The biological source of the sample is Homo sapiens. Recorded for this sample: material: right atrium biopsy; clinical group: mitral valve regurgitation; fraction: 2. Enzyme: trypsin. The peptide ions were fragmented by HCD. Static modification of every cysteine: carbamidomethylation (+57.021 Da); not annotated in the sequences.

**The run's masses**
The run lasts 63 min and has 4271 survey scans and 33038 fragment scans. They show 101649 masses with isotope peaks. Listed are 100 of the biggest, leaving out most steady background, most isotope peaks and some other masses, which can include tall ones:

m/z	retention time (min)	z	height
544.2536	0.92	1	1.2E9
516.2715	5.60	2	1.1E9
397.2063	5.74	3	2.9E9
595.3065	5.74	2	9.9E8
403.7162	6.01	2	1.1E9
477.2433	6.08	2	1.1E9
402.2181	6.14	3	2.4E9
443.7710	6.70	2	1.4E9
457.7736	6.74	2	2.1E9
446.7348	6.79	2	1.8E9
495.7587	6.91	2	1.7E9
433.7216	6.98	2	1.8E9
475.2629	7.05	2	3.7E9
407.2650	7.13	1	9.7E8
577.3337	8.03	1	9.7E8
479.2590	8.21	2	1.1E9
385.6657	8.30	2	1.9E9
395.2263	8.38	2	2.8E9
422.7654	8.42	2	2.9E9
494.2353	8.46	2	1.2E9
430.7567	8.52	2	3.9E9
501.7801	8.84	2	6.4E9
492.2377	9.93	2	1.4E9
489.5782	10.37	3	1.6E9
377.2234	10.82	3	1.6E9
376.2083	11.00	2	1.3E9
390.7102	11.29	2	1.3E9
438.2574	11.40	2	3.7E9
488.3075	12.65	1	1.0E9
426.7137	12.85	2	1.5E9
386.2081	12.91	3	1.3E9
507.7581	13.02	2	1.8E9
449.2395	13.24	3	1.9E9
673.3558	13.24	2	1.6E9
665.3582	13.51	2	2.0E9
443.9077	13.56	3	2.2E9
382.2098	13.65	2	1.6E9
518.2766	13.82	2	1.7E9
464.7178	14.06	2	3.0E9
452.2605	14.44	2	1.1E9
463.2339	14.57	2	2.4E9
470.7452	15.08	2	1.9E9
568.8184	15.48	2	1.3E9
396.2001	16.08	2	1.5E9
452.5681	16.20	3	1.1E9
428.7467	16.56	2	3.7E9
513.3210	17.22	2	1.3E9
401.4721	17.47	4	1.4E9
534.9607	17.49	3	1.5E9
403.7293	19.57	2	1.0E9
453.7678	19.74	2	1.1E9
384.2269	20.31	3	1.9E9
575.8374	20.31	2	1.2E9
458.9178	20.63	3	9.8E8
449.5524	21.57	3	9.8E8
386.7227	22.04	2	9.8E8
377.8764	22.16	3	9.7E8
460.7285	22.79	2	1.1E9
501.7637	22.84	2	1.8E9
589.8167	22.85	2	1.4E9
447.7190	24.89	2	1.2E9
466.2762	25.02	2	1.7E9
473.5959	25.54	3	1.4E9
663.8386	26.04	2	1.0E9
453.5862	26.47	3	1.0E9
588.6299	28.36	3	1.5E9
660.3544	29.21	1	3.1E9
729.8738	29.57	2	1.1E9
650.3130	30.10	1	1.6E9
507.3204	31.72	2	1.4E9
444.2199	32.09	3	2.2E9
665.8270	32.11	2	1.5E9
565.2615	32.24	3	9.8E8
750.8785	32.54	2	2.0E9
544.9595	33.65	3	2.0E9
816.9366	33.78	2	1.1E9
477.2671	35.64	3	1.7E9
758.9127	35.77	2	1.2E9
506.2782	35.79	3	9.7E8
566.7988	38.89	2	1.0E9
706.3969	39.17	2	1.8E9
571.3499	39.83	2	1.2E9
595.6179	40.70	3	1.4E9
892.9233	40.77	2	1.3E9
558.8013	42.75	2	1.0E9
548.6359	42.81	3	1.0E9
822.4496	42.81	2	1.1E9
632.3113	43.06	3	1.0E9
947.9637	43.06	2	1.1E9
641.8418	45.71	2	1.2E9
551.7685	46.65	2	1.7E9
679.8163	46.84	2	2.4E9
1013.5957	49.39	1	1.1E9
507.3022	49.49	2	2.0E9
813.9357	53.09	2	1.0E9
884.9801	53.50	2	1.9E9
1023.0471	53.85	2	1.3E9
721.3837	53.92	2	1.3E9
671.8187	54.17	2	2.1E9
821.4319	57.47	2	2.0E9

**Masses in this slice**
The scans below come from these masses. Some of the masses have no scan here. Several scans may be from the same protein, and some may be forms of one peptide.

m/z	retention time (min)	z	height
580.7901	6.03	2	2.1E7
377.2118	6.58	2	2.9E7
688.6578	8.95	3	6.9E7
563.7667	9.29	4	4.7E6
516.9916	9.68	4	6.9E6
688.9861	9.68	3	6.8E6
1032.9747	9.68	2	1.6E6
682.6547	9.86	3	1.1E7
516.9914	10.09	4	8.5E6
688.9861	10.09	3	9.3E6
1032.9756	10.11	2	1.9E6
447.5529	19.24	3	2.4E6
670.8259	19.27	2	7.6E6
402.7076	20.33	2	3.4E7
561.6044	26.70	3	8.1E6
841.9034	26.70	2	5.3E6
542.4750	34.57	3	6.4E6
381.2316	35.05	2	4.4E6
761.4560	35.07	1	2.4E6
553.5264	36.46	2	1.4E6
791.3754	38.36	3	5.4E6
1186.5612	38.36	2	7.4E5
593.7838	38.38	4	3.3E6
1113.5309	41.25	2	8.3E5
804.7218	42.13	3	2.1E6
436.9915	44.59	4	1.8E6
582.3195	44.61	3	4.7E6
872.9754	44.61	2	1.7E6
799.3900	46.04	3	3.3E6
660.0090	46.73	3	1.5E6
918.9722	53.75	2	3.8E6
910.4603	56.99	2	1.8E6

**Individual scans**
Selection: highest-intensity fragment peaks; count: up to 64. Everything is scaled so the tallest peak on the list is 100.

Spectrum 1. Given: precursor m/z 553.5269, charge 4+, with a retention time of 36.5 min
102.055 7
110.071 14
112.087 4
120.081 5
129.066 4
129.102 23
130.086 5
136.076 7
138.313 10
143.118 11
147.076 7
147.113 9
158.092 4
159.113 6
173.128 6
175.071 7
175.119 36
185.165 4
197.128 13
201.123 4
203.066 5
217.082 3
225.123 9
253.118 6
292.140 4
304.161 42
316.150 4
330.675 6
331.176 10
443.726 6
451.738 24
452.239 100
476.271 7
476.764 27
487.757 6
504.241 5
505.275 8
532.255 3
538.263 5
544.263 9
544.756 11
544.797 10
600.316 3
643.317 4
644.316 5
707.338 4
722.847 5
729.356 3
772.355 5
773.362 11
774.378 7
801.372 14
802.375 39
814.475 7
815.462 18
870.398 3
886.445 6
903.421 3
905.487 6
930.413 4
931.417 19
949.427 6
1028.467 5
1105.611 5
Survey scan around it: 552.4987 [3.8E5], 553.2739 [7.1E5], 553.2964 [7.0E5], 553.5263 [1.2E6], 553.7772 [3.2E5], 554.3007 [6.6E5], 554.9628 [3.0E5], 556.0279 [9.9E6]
Potential peptides:
* SSVDAVKYFGKGTYTDCAIK selected as M+1 | 0.85
Annotated peaks: 120.081 = imm(F); 129.102 = y1-H2O; 130.086 = y1-NH3; 136.076 = imm(Y); 147.076 = a2; 147.113 = y1; 175.071 = b2; 707.338 = y6; 870.398 = y7; 931.417 = b17-H2O²⁺; 1028.467 = y9

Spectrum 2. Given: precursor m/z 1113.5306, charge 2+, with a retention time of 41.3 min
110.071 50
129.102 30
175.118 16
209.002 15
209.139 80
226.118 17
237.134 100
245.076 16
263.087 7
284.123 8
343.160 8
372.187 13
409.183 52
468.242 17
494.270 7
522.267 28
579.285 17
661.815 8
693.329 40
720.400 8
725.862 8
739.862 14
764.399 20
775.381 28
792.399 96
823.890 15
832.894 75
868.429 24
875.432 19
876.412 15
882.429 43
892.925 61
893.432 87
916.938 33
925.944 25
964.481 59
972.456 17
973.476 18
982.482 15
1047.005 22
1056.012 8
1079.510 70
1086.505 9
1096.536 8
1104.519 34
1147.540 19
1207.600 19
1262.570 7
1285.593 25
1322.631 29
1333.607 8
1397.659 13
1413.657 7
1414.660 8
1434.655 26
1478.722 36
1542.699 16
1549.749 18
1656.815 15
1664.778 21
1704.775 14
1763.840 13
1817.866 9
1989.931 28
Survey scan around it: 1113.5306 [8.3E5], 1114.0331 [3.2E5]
Potential peptides:
* HVGDLGNVTADKDGVADVSIED | 0.99
Annotated peaks: 110.071 = imm(H); 209.139 = a2; 237.134 = b2; 245.076 = y2-H2O; 263.087 = y2; 343.160 = internal GDLG; 372.187 = internal GNVT; 409.183 = b4; 494.270 = a5; 522.267 = b5; 579.285 = b6; 661.815 = b13²⁺; 693.329 = b7; 739.862 = b15²⁺; 764.399 = a8; 775.381 = b16²⁺; 792.399 = b8; 823.890 = b17-H2O²⁺; 832.894 = b17²⁺; 875.432 = b9-H2O; 876.412 = b9-NH3; 882.429 = b18²⁺; 893.432 = b9; 916.938 = b19-H2O²⁺; 925.944 = b19²⁺; 964.481 = b10; 973.476 = b20-H2O²⁺; 982.482 = b20²⁺; 1047.005 = b21²⁺; 1079.510 = b11; 1104.519 = p-H2O²⁺; 1147.540 = y11; 1207.600 = b12; 1262.570 = y12; 1322.631 = b13; 1333.607 = y13; 1434.655 = y14; 1478.722 = b15; 1549.749 = b16; 1664.778 = b17; 1704.775 = y17; 1763.840 = b18; 1817.866 = y18; 1989.931 = y20

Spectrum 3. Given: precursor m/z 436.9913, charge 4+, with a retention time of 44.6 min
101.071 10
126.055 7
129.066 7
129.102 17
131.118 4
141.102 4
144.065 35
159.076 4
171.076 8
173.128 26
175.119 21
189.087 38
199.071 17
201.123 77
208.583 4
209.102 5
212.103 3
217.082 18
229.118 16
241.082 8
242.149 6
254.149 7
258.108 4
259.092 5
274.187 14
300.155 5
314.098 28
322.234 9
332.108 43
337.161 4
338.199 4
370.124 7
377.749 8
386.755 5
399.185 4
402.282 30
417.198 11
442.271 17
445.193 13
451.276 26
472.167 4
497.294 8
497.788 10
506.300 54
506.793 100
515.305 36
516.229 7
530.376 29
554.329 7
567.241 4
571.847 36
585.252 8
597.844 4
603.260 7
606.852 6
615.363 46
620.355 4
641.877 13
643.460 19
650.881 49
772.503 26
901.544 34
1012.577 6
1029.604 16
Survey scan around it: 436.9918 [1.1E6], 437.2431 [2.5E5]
Potential peptides:
* DTDIASLQEELKKVR | 0.99
Annotated peaks: 101.071 = imm(Q); 159.076 = internal AS; 173.128 = internal SL-CO; 175.119 = y1; 189.087 = a2; 199.071 = b2-H2O; 201.123 = internal SL; 217.082 = b2; 229.118 = internal DI; 241.082 = internal EE-H2O; 242.149 = internal LQ; 258.108 = internal QE; 259.092 = internal EE; 274.187 = y2; 300.155 = internal DIA; 314.098 = b3-H2O; 322.234 = y5²⁺; 332.108 = b3; 377.749 = y6-H2O²⁺; 386.755 = y6²⁺; 402.282 = y3; 417.198 = a4; 442.271 = y7-H2O²⁺; 445.193 = b4; 451.276 = y7²⁺; 506.300 = y8-H2O²⁺; 506.793 = y8-NH3²⁺; 515.305 = y8²⁺; 516.229 = b5; 530.376 = y4; 571.847 = y9²⁺; 585.252 = b6-H2O; 603.260 = b6; 606.852 = y10-NH3²⁺; 615.363 = y10²⁺; 641.877 = y11-H2O²⁺; 643.460 = y5; 650.881 = y11²⁺; 772.503 = y6; 901.544 = y7; 1012.577 = y8-NH3; 1029.604 = y8

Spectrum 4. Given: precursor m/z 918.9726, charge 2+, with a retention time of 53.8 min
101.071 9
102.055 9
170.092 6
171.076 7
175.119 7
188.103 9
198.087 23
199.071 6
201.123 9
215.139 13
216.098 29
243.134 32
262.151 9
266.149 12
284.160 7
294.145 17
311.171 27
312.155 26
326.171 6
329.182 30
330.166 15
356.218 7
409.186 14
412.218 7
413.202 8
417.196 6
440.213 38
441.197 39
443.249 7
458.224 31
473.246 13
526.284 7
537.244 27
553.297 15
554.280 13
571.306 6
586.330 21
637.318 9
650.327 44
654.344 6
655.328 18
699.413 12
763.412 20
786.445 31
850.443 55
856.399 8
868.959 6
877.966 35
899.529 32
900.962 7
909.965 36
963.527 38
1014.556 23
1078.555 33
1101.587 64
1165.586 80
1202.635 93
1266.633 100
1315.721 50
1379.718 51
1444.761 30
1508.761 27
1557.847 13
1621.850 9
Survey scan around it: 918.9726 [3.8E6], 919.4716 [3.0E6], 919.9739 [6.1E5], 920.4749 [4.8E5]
Potential peptides:
* QSLELTSDLSILQM(ox)SR | 0.99
Annotated peaks: 101.071 = a1; 102.055 = imm(E); 175.119 = y1; 188.103 = a2; 198.087 = b2-H2O; 199.071 = b2-NH3; 201.123 = internal SL; 215.139 = internal LT; 216.098 = b2; 243.134 = internal LE; 262.151 = y2; 311.171 = b3-H2O; 312.155 = b3-NH3; 329.182 = b3; 330.166 = internal SLE; 356.218 = internal LEL; 409.186 = y3; 417.196 = internal LTSD; 440.213 = b4-H2O; 441.197 = b4-NH3; 443.249 = internal SLEL; 458.224 = b4; 473.246 = y4-CH4SO; 537.244 = y4; 553.297 = b5-H2O; 554.280 = b5-NH3; 571.306 = b5; 586.330 = y5-CH4SO; 650.327 = y5; 654.344 = b6-H2O; 655.328 = b6-NH3; 699.413 = y6-CH4SO; 763.412 = y6; 786.445 = y7-CH4SO; 850.443 = y7; 856.399 = b8-H2O; 899.529 = y8-CH4SO; 909.965 = p-H2O²⁺; 963.527 = y8; 1014.556 = y9-CH4SO; 1078.555 = y9; 1101.587 = y10-CH4SO; 1165.586 = y10; 1202.635 = y11-CH4SO; 1266.633 = y11; 1315.721 = y12-CH4SO; 1379.718 = y12; 1444.761 = y13-CH4SO; 1508.761 = y13; 1557.847 = y14-CH4SO; 1621.850 = y14

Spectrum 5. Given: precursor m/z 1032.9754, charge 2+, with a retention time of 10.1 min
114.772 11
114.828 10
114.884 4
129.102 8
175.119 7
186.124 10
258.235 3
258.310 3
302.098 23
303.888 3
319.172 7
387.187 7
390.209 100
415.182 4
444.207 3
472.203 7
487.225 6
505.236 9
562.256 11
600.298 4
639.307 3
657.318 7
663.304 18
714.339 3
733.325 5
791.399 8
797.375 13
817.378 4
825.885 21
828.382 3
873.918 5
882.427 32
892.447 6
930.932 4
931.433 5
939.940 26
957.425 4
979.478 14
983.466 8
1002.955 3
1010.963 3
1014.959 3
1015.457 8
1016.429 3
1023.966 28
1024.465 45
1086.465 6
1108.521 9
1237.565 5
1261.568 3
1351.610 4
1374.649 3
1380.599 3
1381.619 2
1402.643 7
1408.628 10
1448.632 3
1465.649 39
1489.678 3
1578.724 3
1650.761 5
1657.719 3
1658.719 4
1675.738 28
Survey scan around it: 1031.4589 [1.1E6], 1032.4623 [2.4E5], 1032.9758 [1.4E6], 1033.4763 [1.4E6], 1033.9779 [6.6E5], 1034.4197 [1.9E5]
Potential peptides:
* ADDLGKGGNEESTKTGN(deam)AGSR | 0.99
Annotated peaks: 175.119 = y1; 186.124 = internal GK; 302.098 = b3; 319.172 = y3; 387.187 = a4; 390.209 = y4; 415.182 = b4; 444.207 = a5; 472.203 = b5; 487.225 = y5-H2O; 505.236 = y5; 562.256 = y6; 600.298 = b6; 639.307 = b7-H2O; 657.318 = b7; 663.304 = y7; 714.339 = b8; 733.325 = y15²⁺; 791.399 = y8; 797.375 = y16²⁺; 817.378 = y17-NH3²⁺; 825.885 = y17²⁺; 828.382 = b9; 873.918 = y18-NH3²⁺; 882.427 = y18²⁺; 892.447 = y9; 930.932 = y19-H2O²⁺; 931.433 = y19-NH3²⁺; 939.940 = y19²⁺; 957.425 = b10; 979.478 = y10; 1023.966 = p-H2O²⁺; 1024.465 = p-NH3²⁺; 1086.465 = b11; 1108.521 = y11; 1237.565 = y12; 1351.610 = y13; 1374.649 = a14; 1402.643 = b14; 1408.628 = y14; 1448.632 = y15-NH3; 1465.649 = y15; 1650.761 = y17; 1657.719 = b17-H2O; 1658.719 = b17-NH3; 1675.738 = b17

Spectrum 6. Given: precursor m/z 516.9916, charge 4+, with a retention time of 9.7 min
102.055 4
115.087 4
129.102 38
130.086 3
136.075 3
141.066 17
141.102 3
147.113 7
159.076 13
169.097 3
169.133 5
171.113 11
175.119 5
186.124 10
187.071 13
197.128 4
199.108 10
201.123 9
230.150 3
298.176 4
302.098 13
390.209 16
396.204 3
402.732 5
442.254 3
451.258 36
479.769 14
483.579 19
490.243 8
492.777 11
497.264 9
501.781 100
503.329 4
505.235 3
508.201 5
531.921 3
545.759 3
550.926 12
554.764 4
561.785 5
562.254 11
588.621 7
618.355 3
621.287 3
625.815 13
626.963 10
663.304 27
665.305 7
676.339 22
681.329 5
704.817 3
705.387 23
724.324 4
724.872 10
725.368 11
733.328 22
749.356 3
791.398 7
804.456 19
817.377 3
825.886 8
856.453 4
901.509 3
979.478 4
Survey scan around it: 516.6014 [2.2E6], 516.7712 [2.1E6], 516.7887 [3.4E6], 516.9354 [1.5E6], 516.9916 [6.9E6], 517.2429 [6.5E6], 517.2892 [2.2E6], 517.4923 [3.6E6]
Same neutral mass as scan 5, at another charge and at about the same time. Shared peaks include scan 5's y4, y5, y6, y7, y8, y10, y15²⁺ and y17²⁺.
Potential peptides:
* ADDLGKGGNEESTKTGN(deam)AGSR | 0.99
Annotated peaks: 102.055 = imm(E); 159.076 = a2; 175.119 = y1; 187.071 = b2; 302.098 = b3; 390.209 = y4; 396.204 = y8²⁺; 490.243 = y10²⁺; 505.235 = y5; 531.921 = y16³⁺; 545.759 = y11-H2O²⁺; 550.926 = y17³⁺; 554.764 = y11²⁺; 562.254 = y6; 588.621 = y18³⁺; 626.963 = y19³⁺; 663.304 = y7; 665.305 = y20³⁺; 704.817 = y14²⁺; 724.324 = y15-H2O²⁺; 733.328 = y15²⁺; 791.398 = y8; 817.377 = y17-NH3²⁺; 825.886 = y17²⁺; 979.478 = y10

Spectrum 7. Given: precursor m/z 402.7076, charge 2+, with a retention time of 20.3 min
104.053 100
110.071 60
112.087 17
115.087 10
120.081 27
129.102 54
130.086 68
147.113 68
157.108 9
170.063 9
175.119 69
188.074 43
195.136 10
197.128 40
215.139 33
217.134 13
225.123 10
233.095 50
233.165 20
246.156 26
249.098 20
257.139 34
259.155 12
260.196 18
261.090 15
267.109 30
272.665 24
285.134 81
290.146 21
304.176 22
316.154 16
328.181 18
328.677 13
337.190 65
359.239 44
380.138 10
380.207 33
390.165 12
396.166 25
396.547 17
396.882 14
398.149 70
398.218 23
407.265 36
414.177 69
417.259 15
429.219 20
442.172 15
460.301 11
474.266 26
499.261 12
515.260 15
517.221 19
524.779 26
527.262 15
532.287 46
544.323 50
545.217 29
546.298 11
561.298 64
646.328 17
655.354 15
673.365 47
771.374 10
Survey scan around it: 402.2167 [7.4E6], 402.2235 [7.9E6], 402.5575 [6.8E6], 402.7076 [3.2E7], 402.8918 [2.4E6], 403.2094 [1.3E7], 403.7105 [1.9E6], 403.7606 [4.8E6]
Potential peptides: unidentified

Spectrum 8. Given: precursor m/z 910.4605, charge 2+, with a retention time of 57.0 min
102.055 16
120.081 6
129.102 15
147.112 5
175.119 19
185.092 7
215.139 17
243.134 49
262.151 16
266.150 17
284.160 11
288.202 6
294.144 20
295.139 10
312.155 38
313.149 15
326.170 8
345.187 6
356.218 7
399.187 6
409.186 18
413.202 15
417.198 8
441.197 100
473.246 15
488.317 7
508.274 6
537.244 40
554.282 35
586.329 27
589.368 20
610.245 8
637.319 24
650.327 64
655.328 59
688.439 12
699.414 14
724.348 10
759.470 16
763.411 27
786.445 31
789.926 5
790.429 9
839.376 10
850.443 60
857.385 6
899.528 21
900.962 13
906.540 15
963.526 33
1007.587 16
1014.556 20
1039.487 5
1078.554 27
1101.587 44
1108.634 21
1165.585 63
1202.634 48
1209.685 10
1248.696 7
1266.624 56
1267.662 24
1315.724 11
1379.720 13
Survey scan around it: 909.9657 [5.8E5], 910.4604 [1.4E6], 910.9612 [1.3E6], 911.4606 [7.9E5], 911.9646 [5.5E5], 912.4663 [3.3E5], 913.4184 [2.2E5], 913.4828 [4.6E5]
Against scan 4, the neutral mass is about 17.02 Da lighter. Recurring here: that scan's y5, y6, y7, y8, y9, y10, y11 and y12. Shifted by that mass: that scan's b3 to 312.155, b4 to 441.197, b5 to 554.282.
Potential peptides:
* (pyro)-QSLELTSDLSILQM(ox)SR | 0.99
Annotated peaks: 102.055 = imm(E); 175.119 = y1; 215.139 = internal LT; 243.134 = internal LE; 262.151 = y2; 284.160 = a3; 294.144 = b3-H2O; 312.155 = b3; 345.187 = y3-CH4SO; 356.218 = internal LEL; 409.186 = y3; 413.202 = a4; 417.198 = internal LTSD; 441.197 = b4; 473.246 = y4-CH4SO; 537.244 = y4; 554.282 = b5; 586.329 = y5-CH4SO; 637.319 = b6-H2O; 650.327 = y5; 655.328 = b6; 699.414 = y6-CH4SO; 724.348 = b7-H2O; 763.411 = y6; 786.445 = y7-CH4SO; 839.376 = b8-H2O; 850.443 = y7; 857.385 = b8; 899.528 = y8-CH4SO; 963.526 = y8; 1014.556 = y9-CH4SO; 1039.487 = b10-H2O; 1078.554 = y9; 1101.587 = y10-CH4SO; 1165.585 = y10; 1202.634 = y11-CH4SO; 1266.624 = y11; 1315.724 = y12-CH4SO; 1379.720 = y12

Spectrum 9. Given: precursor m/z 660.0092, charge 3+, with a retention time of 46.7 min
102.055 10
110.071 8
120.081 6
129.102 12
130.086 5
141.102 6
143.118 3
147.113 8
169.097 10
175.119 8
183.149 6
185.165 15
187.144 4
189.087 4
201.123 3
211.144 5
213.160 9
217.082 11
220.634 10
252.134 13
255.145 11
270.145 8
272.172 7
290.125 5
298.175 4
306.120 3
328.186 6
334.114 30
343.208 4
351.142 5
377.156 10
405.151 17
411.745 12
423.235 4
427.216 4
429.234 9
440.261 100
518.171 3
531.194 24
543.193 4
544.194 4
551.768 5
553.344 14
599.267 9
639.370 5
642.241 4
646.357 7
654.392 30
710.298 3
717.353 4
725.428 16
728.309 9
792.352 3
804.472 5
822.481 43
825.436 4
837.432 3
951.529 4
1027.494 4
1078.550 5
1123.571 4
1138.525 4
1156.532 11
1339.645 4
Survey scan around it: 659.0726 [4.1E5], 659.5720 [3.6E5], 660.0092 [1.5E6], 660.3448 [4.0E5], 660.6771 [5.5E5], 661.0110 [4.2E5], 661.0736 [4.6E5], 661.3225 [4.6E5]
Potential peptides:
* VLDTPLSEGDEPATLPAPR | 0.99
Annotated peaks: 102.055 = imm(E); 141.102 = internal PA-CO; 169.097 = internal PA; 175.119 = y1; 183.149 = internal PL-CO; 185.165 = a2; 189.087 = internal DT-CO; 201.123 = internal LS; 211.144 = internal PL; 213.160 = b2; 217.082 = internal DT; 220.634 = y4²⁺; 252.134 = internal PAT-H2O; 255.145 = y2-NH3; 270.145 = internal PAT; 272.172 = y2; 298.175 = internal PLS; 328.186 = b3; 343.208 = y3; 411.745 = y8²⁺; 423.235 = y4-NH3; 427.216 = internal LDTP; 429.234 = b4; 440.261 = y4; 553.344 = y5; 599.267 = internal PLSEGD; 639.370 = b6; 654.392 = y6; 725.428 = y7; 804.472 = y8-H2O; 822.481 = y8; 837.432 = b8-H2O; 951.529 = y9; 1027.494 = b10; 1123.571 = y11; 1138.525 = b11-H2O; 1156.532 = b11; 1339.645 = y13

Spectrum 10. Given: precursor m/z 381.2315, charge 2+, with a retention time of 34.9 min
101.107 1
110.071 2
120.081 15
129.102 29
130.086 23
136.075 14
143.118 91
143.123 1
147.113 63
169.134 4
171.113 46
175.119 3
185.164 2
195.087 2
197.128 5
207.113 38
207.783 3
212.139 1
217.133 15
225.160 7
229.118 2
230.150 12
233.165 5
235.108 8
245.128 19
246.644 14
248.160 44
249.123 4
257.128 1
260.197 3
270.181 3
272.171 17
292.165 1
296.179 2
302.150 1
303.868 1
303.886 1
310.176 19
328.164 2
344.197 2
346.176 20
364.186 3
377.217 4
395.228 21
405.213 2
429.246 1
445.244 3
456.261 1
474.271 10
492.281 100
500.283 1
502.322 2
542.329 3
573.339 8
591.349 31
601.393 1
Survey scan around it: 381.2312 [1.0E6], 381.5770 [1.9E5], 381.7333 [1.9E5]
Potential peptides:
* GLVPFTK | 0.95
Annotated peaks: 101.107 = imm(K); 120.081 = imm(F); 129.102 = y1-H2O; 130.086 = y1-NH3; 143.118 = a2; 147.113 = y1; 169.134 = internal VP-CO; 171.113 = b2; 197.128 = internal VP; 217.133 = internal PF-CO; 230.150 = y2-H2O; 245.128 = internal PF; 246.644 = y4²⁺; 248.160 = y2; 249.123 = internal FT; 270.181 = b3; 296.179 = y5²⁺; 328.164 = internal PFT-H2O; 344.197 = internal VPF; 346.176 = internal PFT; 377.217 = y3-H2O; 395.228 = y3; 445.244 = internal VPFT; 474.271 = y4-H2O; 492.281 = y4; 573.339 = y5-H2O; 591.349 = y5

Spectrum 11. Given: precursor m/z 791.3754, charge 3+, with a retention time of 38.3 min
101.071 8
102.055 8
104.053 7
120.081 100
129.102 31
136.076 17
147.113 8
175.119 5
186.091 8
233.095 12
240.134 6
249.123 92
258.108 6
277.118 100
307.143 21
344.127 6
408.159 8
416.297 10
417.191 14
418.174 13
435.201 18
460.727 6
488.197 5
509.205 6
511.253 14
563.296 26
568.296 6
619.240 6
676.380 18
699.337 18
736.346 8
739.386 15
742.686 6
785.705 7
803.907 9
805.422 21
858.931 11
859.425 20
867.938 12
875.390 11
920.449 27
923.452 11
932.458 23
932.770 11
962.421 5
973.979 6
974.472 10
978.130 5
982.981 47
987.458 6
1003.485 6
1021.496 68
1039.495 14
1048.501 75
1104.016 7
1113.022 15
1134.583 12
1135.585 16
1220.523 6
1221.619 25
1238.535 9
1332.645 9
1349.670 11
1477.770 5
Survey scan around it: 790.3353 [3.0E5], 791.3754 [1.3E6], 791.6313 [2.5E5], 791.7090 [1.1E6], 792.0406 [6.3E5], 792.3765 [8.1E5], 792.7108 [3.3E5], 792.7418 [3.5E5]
Potential peptides:
* FEMTEQEKQSITDELKQCK | 0.99
Annotated peaks: 101.071 = imm(Q); 102.055 = imm(E); 104.053 = imm(M); 120.081 = imm(F); 129.102 = y1-H2O; 147.113 = y1; 233.095 = internal MT; 249.123 = a2; 258.108 = internal EQ; 277.118 = b2; 307.143 = y2; 408.159 = b3; 417.191 = y3-H2O; 418.174 = y3-NH3; 435.201 = y3; 460.727 = y7²⁺; 488.197 = internal TEQE; 509.205 = b4; 511.253 = y8²⁺; 563.296 = y4; 676.380 = y5; 699.337 = y17³⁺; 739.386 = y12²⁺; 785.705 = p-NH3³⁺; 803.907 = y13²⁺; 805.422 = y6; 858.931 = y14-H2O²⁺; 859.425 = y14-NH3²⁺; 867.938 = y14²⁺; 920.449 = y7; 923.452 = y15-H2O²⁺; 932.458 = y15²⁺; 973.979 = y16-H2O²⁺; 974.472 = y16-NH3²⁺; 982.981 = y16²⁺; 1003.485 = y8-H2O; 1021.496 = y8; 1039.495 = y17-H2O²⁺; 1048.501 = y17²⁺; 1104.016 = y18-H2O²⁺; 1113.022 = y18²⁺; 1134.583 = y9; 1135.585 = y9 isotope; 1220.523 = b10-H2O; 1221.619 = y10; 1238.535 = b10; 1332.645 = y11-NH3; 1349.670 = y11; 1477.770 = y12

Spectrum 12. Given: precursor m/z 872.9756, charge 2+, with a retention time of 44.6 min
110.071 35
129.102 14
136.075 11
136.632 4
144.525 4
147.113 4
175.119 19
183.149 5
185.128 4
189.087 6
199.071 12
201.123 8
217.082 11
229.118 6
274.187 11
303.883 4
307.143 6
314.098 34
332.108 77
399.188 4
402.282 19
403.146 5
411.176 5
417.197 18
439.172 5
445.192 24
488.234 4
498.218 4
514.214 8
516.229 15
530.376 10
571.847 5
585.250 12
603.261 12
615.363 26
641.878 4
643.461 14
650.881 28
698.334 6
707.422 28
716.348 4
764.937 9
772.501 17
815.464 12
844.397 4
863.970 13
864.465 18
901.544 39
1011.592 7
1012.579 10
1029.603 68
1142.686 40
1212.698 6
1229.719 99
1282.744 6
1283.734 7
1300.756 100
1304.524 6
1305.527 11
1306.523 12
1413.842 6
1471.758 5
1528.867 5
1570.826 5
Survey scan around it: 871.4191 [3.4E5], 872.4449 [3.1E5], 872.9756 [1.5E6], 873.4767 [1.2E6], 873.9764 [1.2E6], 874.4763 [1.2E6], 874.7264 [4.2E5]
The same neutral mass as scan 3, in a different charge state and at about the same time. Recurring here: that scan's y4, y5, y6, y7, y8, y9²⁺, y10²⁺ and y11²⁺.
Potential peptides:
* DTDIASLQEELKKVR | 0.99
Annotated peaks: 175.119 = y1; 185.128 = internal IA; 189.087 = a2; 199.071 = b2-H2O; 201.123 = internal SL; 217.082 = b2; 229.118 = internal DI; 274.187 = y2; 314.098 = b3-H2O; 332.108 = b3; 402.282 = y3; 417.197 = a4; 445.192 = b4; 488.234 = a5; 498.218 = b5-H2O; 516.229 = b5; 530.376 = y4; 571.847 = y9²⁺; 585.250 = b6-H2O; 603.261 = b6; 615.363 = y10²⁺; 641.878 = y11-H2O²⁺; 643.461 = y5; 650.881 = y11²⁺; 698.334 = b7-H2O; 707.422 = y12²⁺; 716.348 = b7; 764.937 = y13²⁺; 772.501 = y6; 815.464 = y14²⁺; 844.397 = b8; 863.970 = p-H2O²⁺; 864.465 = p-NH3²⁺; 901.544 = y7; 1011.592 = y8-H2O; 1012.579 = y8-NH3; 1029.603 = y8; 1142.686 = y9; 1212.698 = y10-NH3; 1229.719 = y10; 1282.744 = y11-H2O; 1283.734 = y11-NH3; 1300.756 = y11; 1413.842 = y12; 1471.758 = b13; 1528.867 = y13; 1570.826 = b14

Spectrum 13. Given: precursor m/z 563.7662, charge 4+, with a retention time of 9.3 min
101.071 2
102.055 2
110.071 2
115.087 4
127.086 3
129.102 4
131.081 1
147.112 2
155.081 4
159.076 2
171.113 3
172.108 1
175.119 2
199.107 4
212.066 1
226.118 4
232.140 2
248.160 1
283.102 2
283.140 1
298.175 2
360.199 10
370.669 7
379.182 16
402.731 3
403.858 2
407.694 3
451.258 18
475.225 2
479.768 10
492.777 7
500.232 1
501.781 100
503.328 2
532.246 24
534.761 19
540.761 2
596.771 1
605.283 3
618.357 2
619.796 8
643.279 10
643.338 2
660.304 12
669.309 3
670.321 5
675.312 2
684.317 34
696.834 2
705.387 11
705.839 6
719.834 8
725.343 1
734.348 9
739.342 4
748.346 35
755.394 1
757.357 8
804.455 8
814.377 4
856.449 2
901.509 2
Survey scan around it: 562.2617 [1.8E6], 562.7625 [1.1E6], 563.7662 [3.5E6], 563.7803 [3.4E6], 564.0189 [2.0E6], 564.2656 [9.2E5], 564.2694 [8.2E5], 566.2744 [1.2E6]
Potential peptides:
* GTP(ox)GTRGPRGDP(ox)GEAGPQGDQGR | 0.60
Annotated peaks: 101.071 = imm(Q); 102.055 = imm(E); 127.086 = internal GP-CO; 131.081 = a2; 155.081 = internal GP; 159.076 = b2; 175.119 = y1; 226.118 = internal PQ; 232.140 = y2; 283.140 = internal GPQ; 360.199 = y3; 370.669 = y7-NH3²⁺; 379.182 = y7²⁺; 407.694 = y8²⁺; 475.225 = y4; 532.246 = y5; 534.761 = b11²⁺; 619.796 = b13²⁺; 643.279 = y6-NH3; 660.304 = y6; 675.312 = b14-H2O²⁺; 684.317 = b14²⁺; 719.834 = b15²⁺; 739.342 = y7-H2O; 748.346 = b16²⁺; 757.357 = y7; 814.377 = y8

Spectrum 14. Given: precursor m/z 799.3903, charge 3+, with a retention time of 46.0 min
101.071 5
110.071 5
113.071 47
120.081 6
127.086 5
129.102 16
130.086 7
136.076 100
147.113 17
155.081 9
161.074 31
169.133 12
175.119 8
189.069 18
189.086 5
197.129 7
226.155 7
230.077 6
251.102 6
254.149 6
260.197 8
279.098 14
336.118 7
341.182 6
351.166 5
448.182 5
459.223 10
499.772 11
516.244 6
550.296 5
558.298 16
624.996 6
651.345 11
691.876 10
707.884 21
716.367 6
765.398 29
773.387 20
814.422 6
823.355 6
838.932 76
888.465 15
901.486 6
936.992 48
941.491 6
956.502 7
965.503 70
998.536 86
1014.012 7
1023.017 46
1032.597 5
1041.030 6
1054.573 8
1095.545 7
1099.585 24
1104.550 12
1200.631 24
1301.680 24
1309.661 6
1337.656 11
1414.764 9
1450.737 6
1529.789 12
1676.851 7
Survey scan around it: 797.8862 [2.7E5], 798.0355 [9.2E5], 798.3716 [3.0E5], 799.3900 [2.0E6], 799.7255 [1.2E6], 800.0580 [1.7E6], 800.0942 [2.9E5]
Potential peptides:
* GMYDGPVFDLTTTPKGGTPAGSAR | 0.99
Annotated peaks: 120.081 = imm(F); 127.086 = internal GP-CO; 136.076 = imm(Y); 155.081 = internal GP; 161.074 = a2; 169.133 = internal PV-CO; 175.119 = y1; 189.069 = b2; 197.129 = internal PV; 226.155 = internal PK; 251.102 = internal YD-CO; 254.149 = internal GPV; 279.098 = internal YD; 336.118 = internal YDG; 459.223 = internal PVFD; 499.772 = y11²⁺; 550.296 = y12²⁺; 558.298 = y6; 651.345 = y14²⁺; 707.884 = y15²⁺; 716.367 = y8; 765.398 = y16²⁺; 773.387 = y9; 838.932 = y17²⁺; 888.465 = y18²⁺; 901.486 = y10; 936.992 = y19²⁺; 956.502 = y20-H2O²⁺; 965.503 = y20²⁺; 998.536 = y11; 1014.012 = y21-H2O²⁺; 1023.017 = y21²⁺; 1095.545 = y22-H2O²⁺; 1099.585 = y12; 1104.550 = y22²⁺; 1200.631 = y13; 1301.680 = y14; 1414.764 = y15; 1529.789 = y16; 1676.851 = y17

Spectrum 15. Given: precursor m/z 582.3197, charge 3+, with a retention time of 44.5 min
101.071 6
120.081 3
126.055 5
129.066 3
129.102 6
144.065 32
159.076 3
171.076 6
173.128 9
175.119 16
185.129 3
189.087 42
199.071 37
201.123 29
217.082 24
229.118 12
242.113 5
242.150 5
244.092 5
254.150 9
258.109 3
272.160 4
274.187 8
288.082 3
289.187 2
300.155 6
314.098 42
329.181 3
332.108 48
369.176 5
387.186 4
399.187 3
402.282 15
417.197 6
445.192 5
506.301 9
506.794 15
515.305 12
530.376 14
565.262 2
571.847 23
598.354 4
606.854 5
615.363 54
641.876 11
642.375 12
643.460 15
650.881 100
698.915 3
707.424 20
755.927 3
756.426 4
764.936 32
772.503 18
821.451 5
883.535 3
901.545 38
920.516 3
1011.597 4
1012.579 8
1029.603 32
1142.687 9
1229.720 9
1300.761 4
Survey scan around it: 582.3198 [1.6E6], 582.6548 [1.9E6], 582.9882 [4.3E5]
The same neutral mass as scan 12, in a different charge state and at about the same time. The peaks in common include scan 12's y9, y9²⁺, y10, y10²⁺, y11, y11²⁺, y12²⁺ and y13²⁺.
Potential peptides:
* DTDIASLQEELKKVR | 0.99
Annotated peaks: 101.071 = imm(Q); 159.076 = internal AS; 173.128 = internal SL-CO; 175.119 = y1; 185.129 = internal IA; 189.087 = a2; 199.071 = b2-H2O; 201.123 = internal SL; 217.082 = b2; 229.118 = internal DI; 242.150 = internal LQ; 254.150 = internal IAS-H2O; 258.109 = internal QE; 272.160 = internal IAS; 274.187 = y2; 300.155 = internal DIA; 314.098 = b3-H2O; 329.181 = internal SLQ; 332.108 = b3; 387.186 = internal DIAS; 402.282 = y3; 417.197 = a4; 445.192 = b4; 506.301 = y8-H2O²⁺; 506.794 = y8-NH3²⁺; 515.305 = y8²⁺; 530.376 = y4; 571.847 = y9²⁺; 606.854 = y10-NH3²⁺; 615.363 = y10²⁺; 641.876 = y11-H2O²⁺; 642.375 = y11-H2O²⁺ isotope; 643.460 = y5; 650.881 = y11²⁺; 698.915 = y12-NH3²⁺; 707.424 = y12²⁺; 755.927 = y13-H2O²⁺; 756.426 = y13-NH3²⁺; 764.936 = y13²⁺; 772.503 = y6; 883.535 = y7-H2O; 901.545 = y7; 1011.597 = y8-H2O; 1012.579 = y8-NH3; 1029.603 = y8; 1142.687 = y9; 1229.720 = y10; 1300.761 = y11

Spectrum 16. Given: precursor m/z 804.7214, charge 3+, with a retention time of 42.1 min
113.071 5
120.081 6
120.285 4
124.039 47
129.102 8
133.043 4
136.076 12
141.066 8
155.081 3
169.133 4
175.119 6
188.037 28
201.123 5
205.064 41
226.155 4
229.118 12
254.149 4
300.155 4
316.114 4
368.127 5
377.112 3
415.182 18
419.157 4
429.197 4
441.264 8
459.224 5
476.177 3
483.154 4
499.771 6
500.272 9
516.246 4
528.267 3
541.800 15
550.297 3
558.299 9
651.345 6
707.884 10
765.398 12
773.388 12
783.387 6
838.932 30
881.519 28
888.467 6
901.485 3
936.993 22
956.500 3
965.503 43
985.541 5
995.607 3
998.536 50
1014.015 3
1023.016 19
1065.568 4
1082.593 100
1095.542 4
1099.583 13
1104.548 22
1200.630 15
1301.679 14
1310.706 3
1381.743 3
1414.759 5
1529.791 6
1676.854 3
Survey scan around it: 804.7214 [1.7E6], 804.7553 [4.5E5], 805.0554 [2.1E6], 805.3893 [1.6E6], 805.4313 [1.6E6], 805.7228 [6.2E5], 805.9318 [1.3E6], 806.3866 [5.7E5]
Compared with scan 14, the neutral mass is about 15.99 Da heavier. Shared peaks include scan 14's y16²⁺, y17, y17²⁺, y18²⁺, y19²⁺, y20²⁺, y21²⁺ and y22²⁺. Shifted by that mass: scan 14's b2 to 205.064.
Potential peptides:
* GM(ox)YDGPVFDLTTTPKGGTPAGSAR | 0.99
Annotated peaks: 120.081 = imm(F); 136.076 = imm(Y); 141.066 = b2-CH4SO; 155.081 = internal GP; 175.119 = y1; 201.123 = internal DL-CO; 205.064 = b2; 226.155 = internal PK; 229.118 = internal DL; 254.149 = internal GPV; 300.155 = internal TTP; 368.127 = b3; 419.157 = b4-CH4SO; 459.224 = internal PVFD; 476.177 = b5-CH4SO; 483.154 = b4; 499.771 = y11²⁺; 550.297 = y12²⁺; 558.299 = y6; 651.345 = y14²⁺; 707.884 = y15²⁺; 765.398 = y16²⁺; 773.388 = y9; 783.387 = p-CH4SO³⁺; 838.932 = y17²⁺; 888.467 = y18²⁺; 901.485 = y10; 936.993 = y19²⁺; 956.500 = y20-H2O²⁺; 965.503 = y20²⁺; 998.536 = y11; 1014.015 = y21-H2O²⁺; 1023.016 = y21²⁺; 1095.542 = y22-H2O²⁺; 1099.583 = y12; 1104.548 = y22²⁺; 1200.630 = y13; 1301.679 = y14; 1414.759 = y15; 1529.791 = y16; 1676.854 = y17

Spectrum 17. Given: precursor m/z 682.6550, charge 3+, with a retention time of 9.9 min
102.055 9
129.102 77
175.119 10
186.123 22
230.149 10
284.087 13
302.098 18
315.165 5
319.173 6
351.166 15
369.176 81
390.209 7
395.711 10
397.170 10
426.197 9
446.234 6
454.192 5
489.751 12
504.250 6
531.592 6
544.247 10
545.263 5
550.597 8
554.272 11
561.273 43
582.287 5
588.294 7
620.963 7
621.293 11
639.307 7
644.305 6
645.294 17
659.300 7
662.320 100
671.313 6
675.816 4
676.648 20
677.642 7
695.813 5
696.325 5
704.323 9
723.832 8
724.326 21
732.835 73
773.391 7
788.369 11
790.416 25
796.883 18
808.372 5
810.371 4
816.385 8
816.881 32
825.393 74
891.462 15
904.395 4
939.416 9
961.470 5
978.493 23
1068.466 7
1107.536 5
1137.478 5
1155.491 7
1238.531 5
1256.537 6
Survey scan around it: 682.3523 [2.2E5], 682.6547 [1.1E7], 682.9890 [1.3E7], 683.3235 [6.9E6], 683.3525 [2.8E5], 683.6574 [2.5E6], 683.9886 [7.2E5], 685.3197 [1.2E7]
Potential peptides:
* ADD(-h2o)LGKGGNEESTKTGNAGSR | 0.40
* AD(-h2o)DLGKGGNEESTKTGNAGSR | 0.40
The fragments leave the site open.
Annotated peaks (best match): 102.055 = imm(E); 175.119 = y1; 186.123 = internal GK; 230.149 = internal TK; 284.087 = b3; 319.173 = y3; 369.176 = a4; 390.209 = y4; 395.711 = y8²⁺; 397.170 = b4; 426.197 = a5; 446.234 = y9²⁺; 454.192 = b5; 489.751 = y10²⁺; 504.250 = y5; 544.247 = y6-NH3; 545.263 = y11-H2O²⁺; 554.272 = y11²⁺; 561.273 = y6; 582.287 = b6; 588.294 = y18³⁺; 621.293 = b7-H2O; 639.307 = b7; 644.305 = y7-H2O; 645.294 = y7-NH3; 662.320 = y7; 675.816 = y13²⁺; 676.648 = p-H2O³⁺; 695.813 = y14-NH3²⁺; 696.325 = b8; 704.323 = y14²⁺; 723.832 = y15-H2O²⁺; 724.326 = y15-NH3²⁺; 732.835 = y15²⁺; 773.391 = y8-NH3; 788.369 = y16-NH3²⁺; 790.416 = y8; 796.883 = y16²⁺; 810.371 = b9; 816.385 = y17-H2O²⁺; 816.881 = y17-NH3²⁺; 825.393 = y17²⁺; 891.462 = y9; 939.416 = b10; 961.470 = y10-NH3; 978.493 = y10; 1068.466 = b11; 1107.536 = y11; 1137.478 = b12-H2O; 1155.491 = b12; 1238.531 = b13-H2O; 1256.537 = b13

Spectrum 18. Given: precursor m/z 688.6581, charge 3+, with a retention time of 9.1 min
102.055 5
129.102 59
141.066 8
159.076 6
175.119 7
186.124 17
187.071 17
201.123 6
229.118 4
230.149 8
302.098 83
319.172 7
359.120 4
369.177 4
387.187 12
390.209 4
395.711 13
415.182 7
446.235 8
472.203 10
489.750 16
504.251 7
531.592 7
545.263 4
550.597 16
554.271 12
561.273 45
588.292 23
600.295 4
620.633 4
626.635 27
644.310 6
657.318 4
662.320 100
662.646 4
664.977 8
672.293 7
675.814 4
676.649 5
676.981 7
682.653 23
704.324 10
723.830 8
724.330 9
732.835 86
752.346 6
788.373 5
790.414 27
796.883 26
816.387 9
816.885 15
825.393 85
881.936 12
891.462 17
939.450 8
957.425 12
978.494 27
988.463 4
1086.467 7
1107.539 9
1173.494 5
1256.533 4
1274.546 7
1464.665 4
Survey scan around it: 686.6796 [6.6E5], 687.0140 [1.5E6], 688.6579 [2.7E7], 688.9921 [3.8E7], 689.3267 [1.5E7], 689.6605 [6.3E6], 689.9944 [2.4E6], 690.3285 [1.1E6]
Against scan 5, this peptide measures about 0.98 Da lighter. The peaks in common include scan 5's b5, b6, b7, b10, b11, y1, y3 and y4. Moved by the same mass: scan 5's y5 to 504.251, y6 to 561.273, y7 to 662.320, y8 to 790.414, y9 to 891.462.
Potential peptides:
* ADDLGKGGNEESTKTGNAGSR | 0.99
Annotated peaks: 102.055 = imm(E); 159.076 = a2; 175.119 = y1; 186.124 = internal GK; 187.071 = b2; 201.123 = internal DL-CO; 229.118 = internal DL; 230.149 = internal TK; 302.098 = b3; 319.172 = y3; 387.187 = a4; 390.209 = y4; 395.711 = y8²⁺; 415.182 = b4; 446.235 = y9²⁺; 472.203 = b5; 489.750 = y10²⁺; 504.251 = y5; 545.263 = y11-H2O²⁺; 554.271 = y11²⁺; 561.273 = y6; 588.292 = y18³⁺; 600.295 = b6; 626.635 = y19³⁺; 644.310 = y7-H2O; 657.318 = b7; 662.320 = y7; 664.977 = y20³⁺; 675.814 = y13²⁺; 682.653 = p-H2O³⁺; 704.324 = y14²⁺; 723.830 = y15-H2O²⁺; 724.330 = y15-H2O²⁺ isotope; 732.835 = y15²⁺; 752.346 = b15²⁺; 788.373 = y16-NH3²⁺; 790.414 = y8; 796.883 = y16²⁺; 816.387 = y17-H2O²⁺; 816.885 = y17-NH3²⁺; 825.393 = y17²⁺; 881.936 = y18²⁺; 891.462 = y9; 939.450 = y19²⁺; 957.425 = b10; 978.494 = y10; 1086.467 = b11; 1107.539 = y11; 1173.494 = b12; 1256.533 = b13-H2O; 1274.546 = b13; 1464.665 = y15

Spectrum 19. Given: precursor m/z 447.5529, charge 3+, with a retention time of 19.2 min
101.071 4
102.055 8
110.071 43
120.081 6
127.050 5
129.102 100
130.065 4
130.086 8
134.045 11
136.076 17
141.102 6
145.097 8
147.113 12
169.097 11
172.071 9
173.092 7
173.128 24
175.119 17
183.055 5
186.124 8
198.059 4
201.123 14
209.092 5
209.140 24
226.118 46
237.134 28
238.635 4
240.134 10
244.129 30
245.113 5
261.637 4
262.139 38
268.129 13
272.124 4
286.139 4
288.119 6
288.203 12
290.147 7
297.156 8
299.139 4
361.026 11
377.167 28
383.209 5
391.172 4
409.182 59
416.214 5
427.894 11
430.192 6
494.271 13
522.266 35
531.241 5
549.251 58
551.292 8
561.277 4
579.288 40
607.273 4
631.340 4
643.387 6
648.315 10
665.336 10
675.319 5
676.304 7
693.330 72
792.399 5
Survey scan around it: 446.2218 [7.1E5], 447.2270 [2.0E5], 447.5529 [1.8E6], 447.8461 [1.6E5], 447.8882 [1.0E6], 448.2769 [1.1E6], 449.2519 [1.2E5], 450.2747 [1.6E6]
Against scan 2, the neutral mass is about 885.41 Da lighter. Recurring here: that scan's b2, b4, b5, b6, b7 and b8. Shifted by that mass: scan 2's y12 to 377.167 (y3 here), y14 to 549.251 (y5 here).
Potential peptides:
* HVGDLGNVTADKD | 0.99
Annotated peaks: 110.071 = imm(H); 134.045 = y1; 145.097 = internal TA-CO; 172.071 = internal GN; 173.092 = internal TA; 173.128 = internal VT-CO; 201.123 = internal VT; 209.140 = a2; 237.134 = b2; 244.129 = y2-H2O; 245.113 = y2-NH3; 261.637 = b5²⁺; 262.139 = y2; 272.124 = internal VGD; 286.139 = internal GDL; 288.119 = internal TAD; 290.147 = b6²⁺; 377.167 = y3; 391.172 = b4-H2O; 409.182 = b4; 416.214 = internal TADK; 430.192 = y4-H2O; 494.271 = a5; 522.266 = b5; 531.241 = y5-H2O; 549.251 = y5; 551.292 = a6; 561.277 = b6-H2O; 579.288 = b6; 648.315 = y6; 665.336 = a7; 675.319 = b7-H2O; 676.304 = b7-NH3; 693.330 = b7; 792.399 = b8

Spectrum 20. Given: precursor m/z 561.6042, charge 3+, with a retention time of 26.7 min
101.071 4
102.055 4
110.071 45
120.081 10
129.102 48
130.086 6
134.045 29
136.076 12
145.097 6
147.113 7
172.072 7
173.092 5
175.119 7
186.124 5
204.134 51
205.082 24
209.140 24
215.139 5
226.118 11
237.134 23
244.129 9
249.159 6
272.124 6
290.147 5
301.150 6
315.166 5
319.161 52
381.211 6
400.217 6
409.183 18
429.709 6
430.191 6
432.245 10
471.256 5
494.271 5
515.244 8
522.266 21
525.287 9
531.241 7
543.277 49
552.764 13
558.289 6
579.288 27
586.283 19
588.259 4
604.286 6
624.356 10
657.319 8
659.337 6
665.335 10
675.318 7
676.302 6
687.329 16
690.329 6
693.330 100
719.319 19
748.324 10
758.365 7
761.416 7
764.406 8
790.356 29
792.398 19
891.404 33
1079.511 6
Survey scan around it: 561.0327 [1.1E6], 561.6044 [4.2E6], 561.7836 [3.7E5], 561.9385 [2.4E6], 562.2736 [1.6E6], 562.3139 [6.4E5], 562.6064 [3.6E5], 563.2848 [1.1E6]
Against scan 19, the neutral mass is about 342.15 Da heavier. The peaks in common include that scan's b2, b4, b5, b6, b6²⁺, b7, b8 and y1. Moved by the same mass: scan 19's y3 to 719.319 (y7 here), y5 to 891.404 (y9 here).
Potential peptides:
* HVGDLGNVTADKDGVAD | 0.99
Annotated peaks: 110.071 = imm(H); 134.045 = y1; 145.097 = internal TA-CO; 172.072 = internal GN; 173.092 = internal TA; 205.082 = y2; 209.140 = a2; 237.134 = b2; 244.129 = internal DK; 272.124 = internal VGD; 290.147 = b6²⁺; 301.150 = internal KDG; 315.166 = internal NVT; 400.217 = internal KDGV; 409.183 = b4; 430.191 = internal ADKD; 494.271 = a5; 522.266 = b5; 552.764 = y11²⁺; 579.288 = b6; 586.283 = y6-H2O; 665.335 = a7; 675.318 = b7-H2O; 676.302 = b7-NH3; 690.329 = b14²⁺; 693.330 = b7; 719.319 = y7; 764.406 = a8; 790.356 = y8; 792.398 = b8; 891.404 = y9; 1079.511 = b11

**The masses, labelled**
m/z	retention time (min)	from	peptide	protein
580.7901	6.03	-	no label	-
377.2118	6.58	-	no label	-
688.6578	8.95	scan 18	ADDLGKGGNEESTKTGNAGSR	SOD1
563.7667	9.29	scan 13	GTP(ox)GTRGPRGDP(ox)GEAGPQGDQGR (uncertain)	COL6A1, if the peptide is right
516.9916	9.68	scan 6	ADDLGKGGNEESTKTGN(deam)AGSR	SOD1
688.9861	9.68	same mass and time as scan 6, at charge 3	ADDLGKGGNEESTKTGN(deam)AGSR	SOD1
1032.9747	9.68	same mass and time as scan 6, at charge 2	ADDLGKGGNEESTKTGN(deam)AGSR	SOD1
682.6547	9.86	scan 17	ADD(-h2o)LGKGGNEESTKTGNAGSR (site uncertain)	SOD1
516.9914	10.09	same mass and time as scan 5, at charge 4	ADDLGKGGNEESTKTGN(deam)AGSR	SOD1
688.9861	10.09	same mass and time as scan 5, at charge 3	ADDLGKGGNEESTKTGN(deam)AGSR	SOD1
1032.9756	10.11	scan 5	ADDLGKGGNEESTKTGN(deam)AGSR	SOD1
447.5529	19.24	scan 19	HVGDLGNVTADKD	SOD1
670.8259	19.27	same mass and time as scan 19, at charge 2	HVGDLGNVTADKD	SOD1
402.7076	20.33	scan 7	no label	-
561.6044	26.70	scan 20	HVGDLGNVTADKDGVAD	SOD1
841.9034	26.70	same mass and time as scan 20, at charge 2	HVGDLGNVTADKDGVAD	SOD1
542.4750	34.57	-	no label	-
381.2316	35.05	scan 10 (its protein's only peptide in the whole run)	GLVPFTK	SCN7A (rests on one peptide)
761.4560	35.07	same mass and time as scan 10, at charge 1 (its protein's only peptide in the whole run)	GLVPFTK	SCN7A (rests on one peptide)
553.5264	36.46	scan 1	SSVDAVKYFGKGTYTDCAIK selected as M+1	COL6A1
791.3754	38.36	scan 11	FEMTEQEKQSITDELKQCK	SLMAP
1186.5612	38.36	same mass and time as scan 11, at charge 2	FEMTEQEKQSITDELKQCK	SLMAP
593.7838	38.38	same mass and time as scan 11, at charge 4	FEMTEQEKQSITDELKQCK	SLMAP
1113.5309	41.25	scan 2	HVGDLGNVTADKDGVADVSIED	SOD1
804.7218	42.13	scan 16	GM(ox)YDGPVFDLTTTPKGGTPAGSAR	DPYSL3
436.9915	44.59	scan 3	DTDIASLQEELKKVR	SLMAP
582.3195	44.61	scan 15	DTDIASLQEELKKVR	SLMAP
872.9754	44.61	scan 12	DTDIASLQEELKKVR	SLMAP
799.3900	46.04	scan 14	GMYDGPVFDLTTTPKGGTPAGSAR	DPYSL3
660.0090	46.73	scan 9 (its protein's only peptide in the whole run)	VLDTPLSEGDEPATLPAPR	SPTB (rests on one peptide)
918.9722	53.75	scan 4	QSLELTSDLSILQM(ox)SR	SLMAP
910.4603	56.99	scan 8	(pyro)-QSLELTSDLSILQM(ox)SR	SLMAP

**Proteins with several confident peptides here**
- Scans 2, 5, 6, 17, 18, 19 and 20: 4 peptides of Superoxide dismutase [Cu-Zn] (SOD1, P00441). These scans cover residues 81-102 and 124-144 of its 154 residues.
- Scans 3, 4, 8, 11, 12 and 15: 3 peptides of Sarcolemmal membrane-associated protein (SLMAP, Q14BN4). These scans cover residues 599-613, 700-715 and 768-786 of its 828 residues.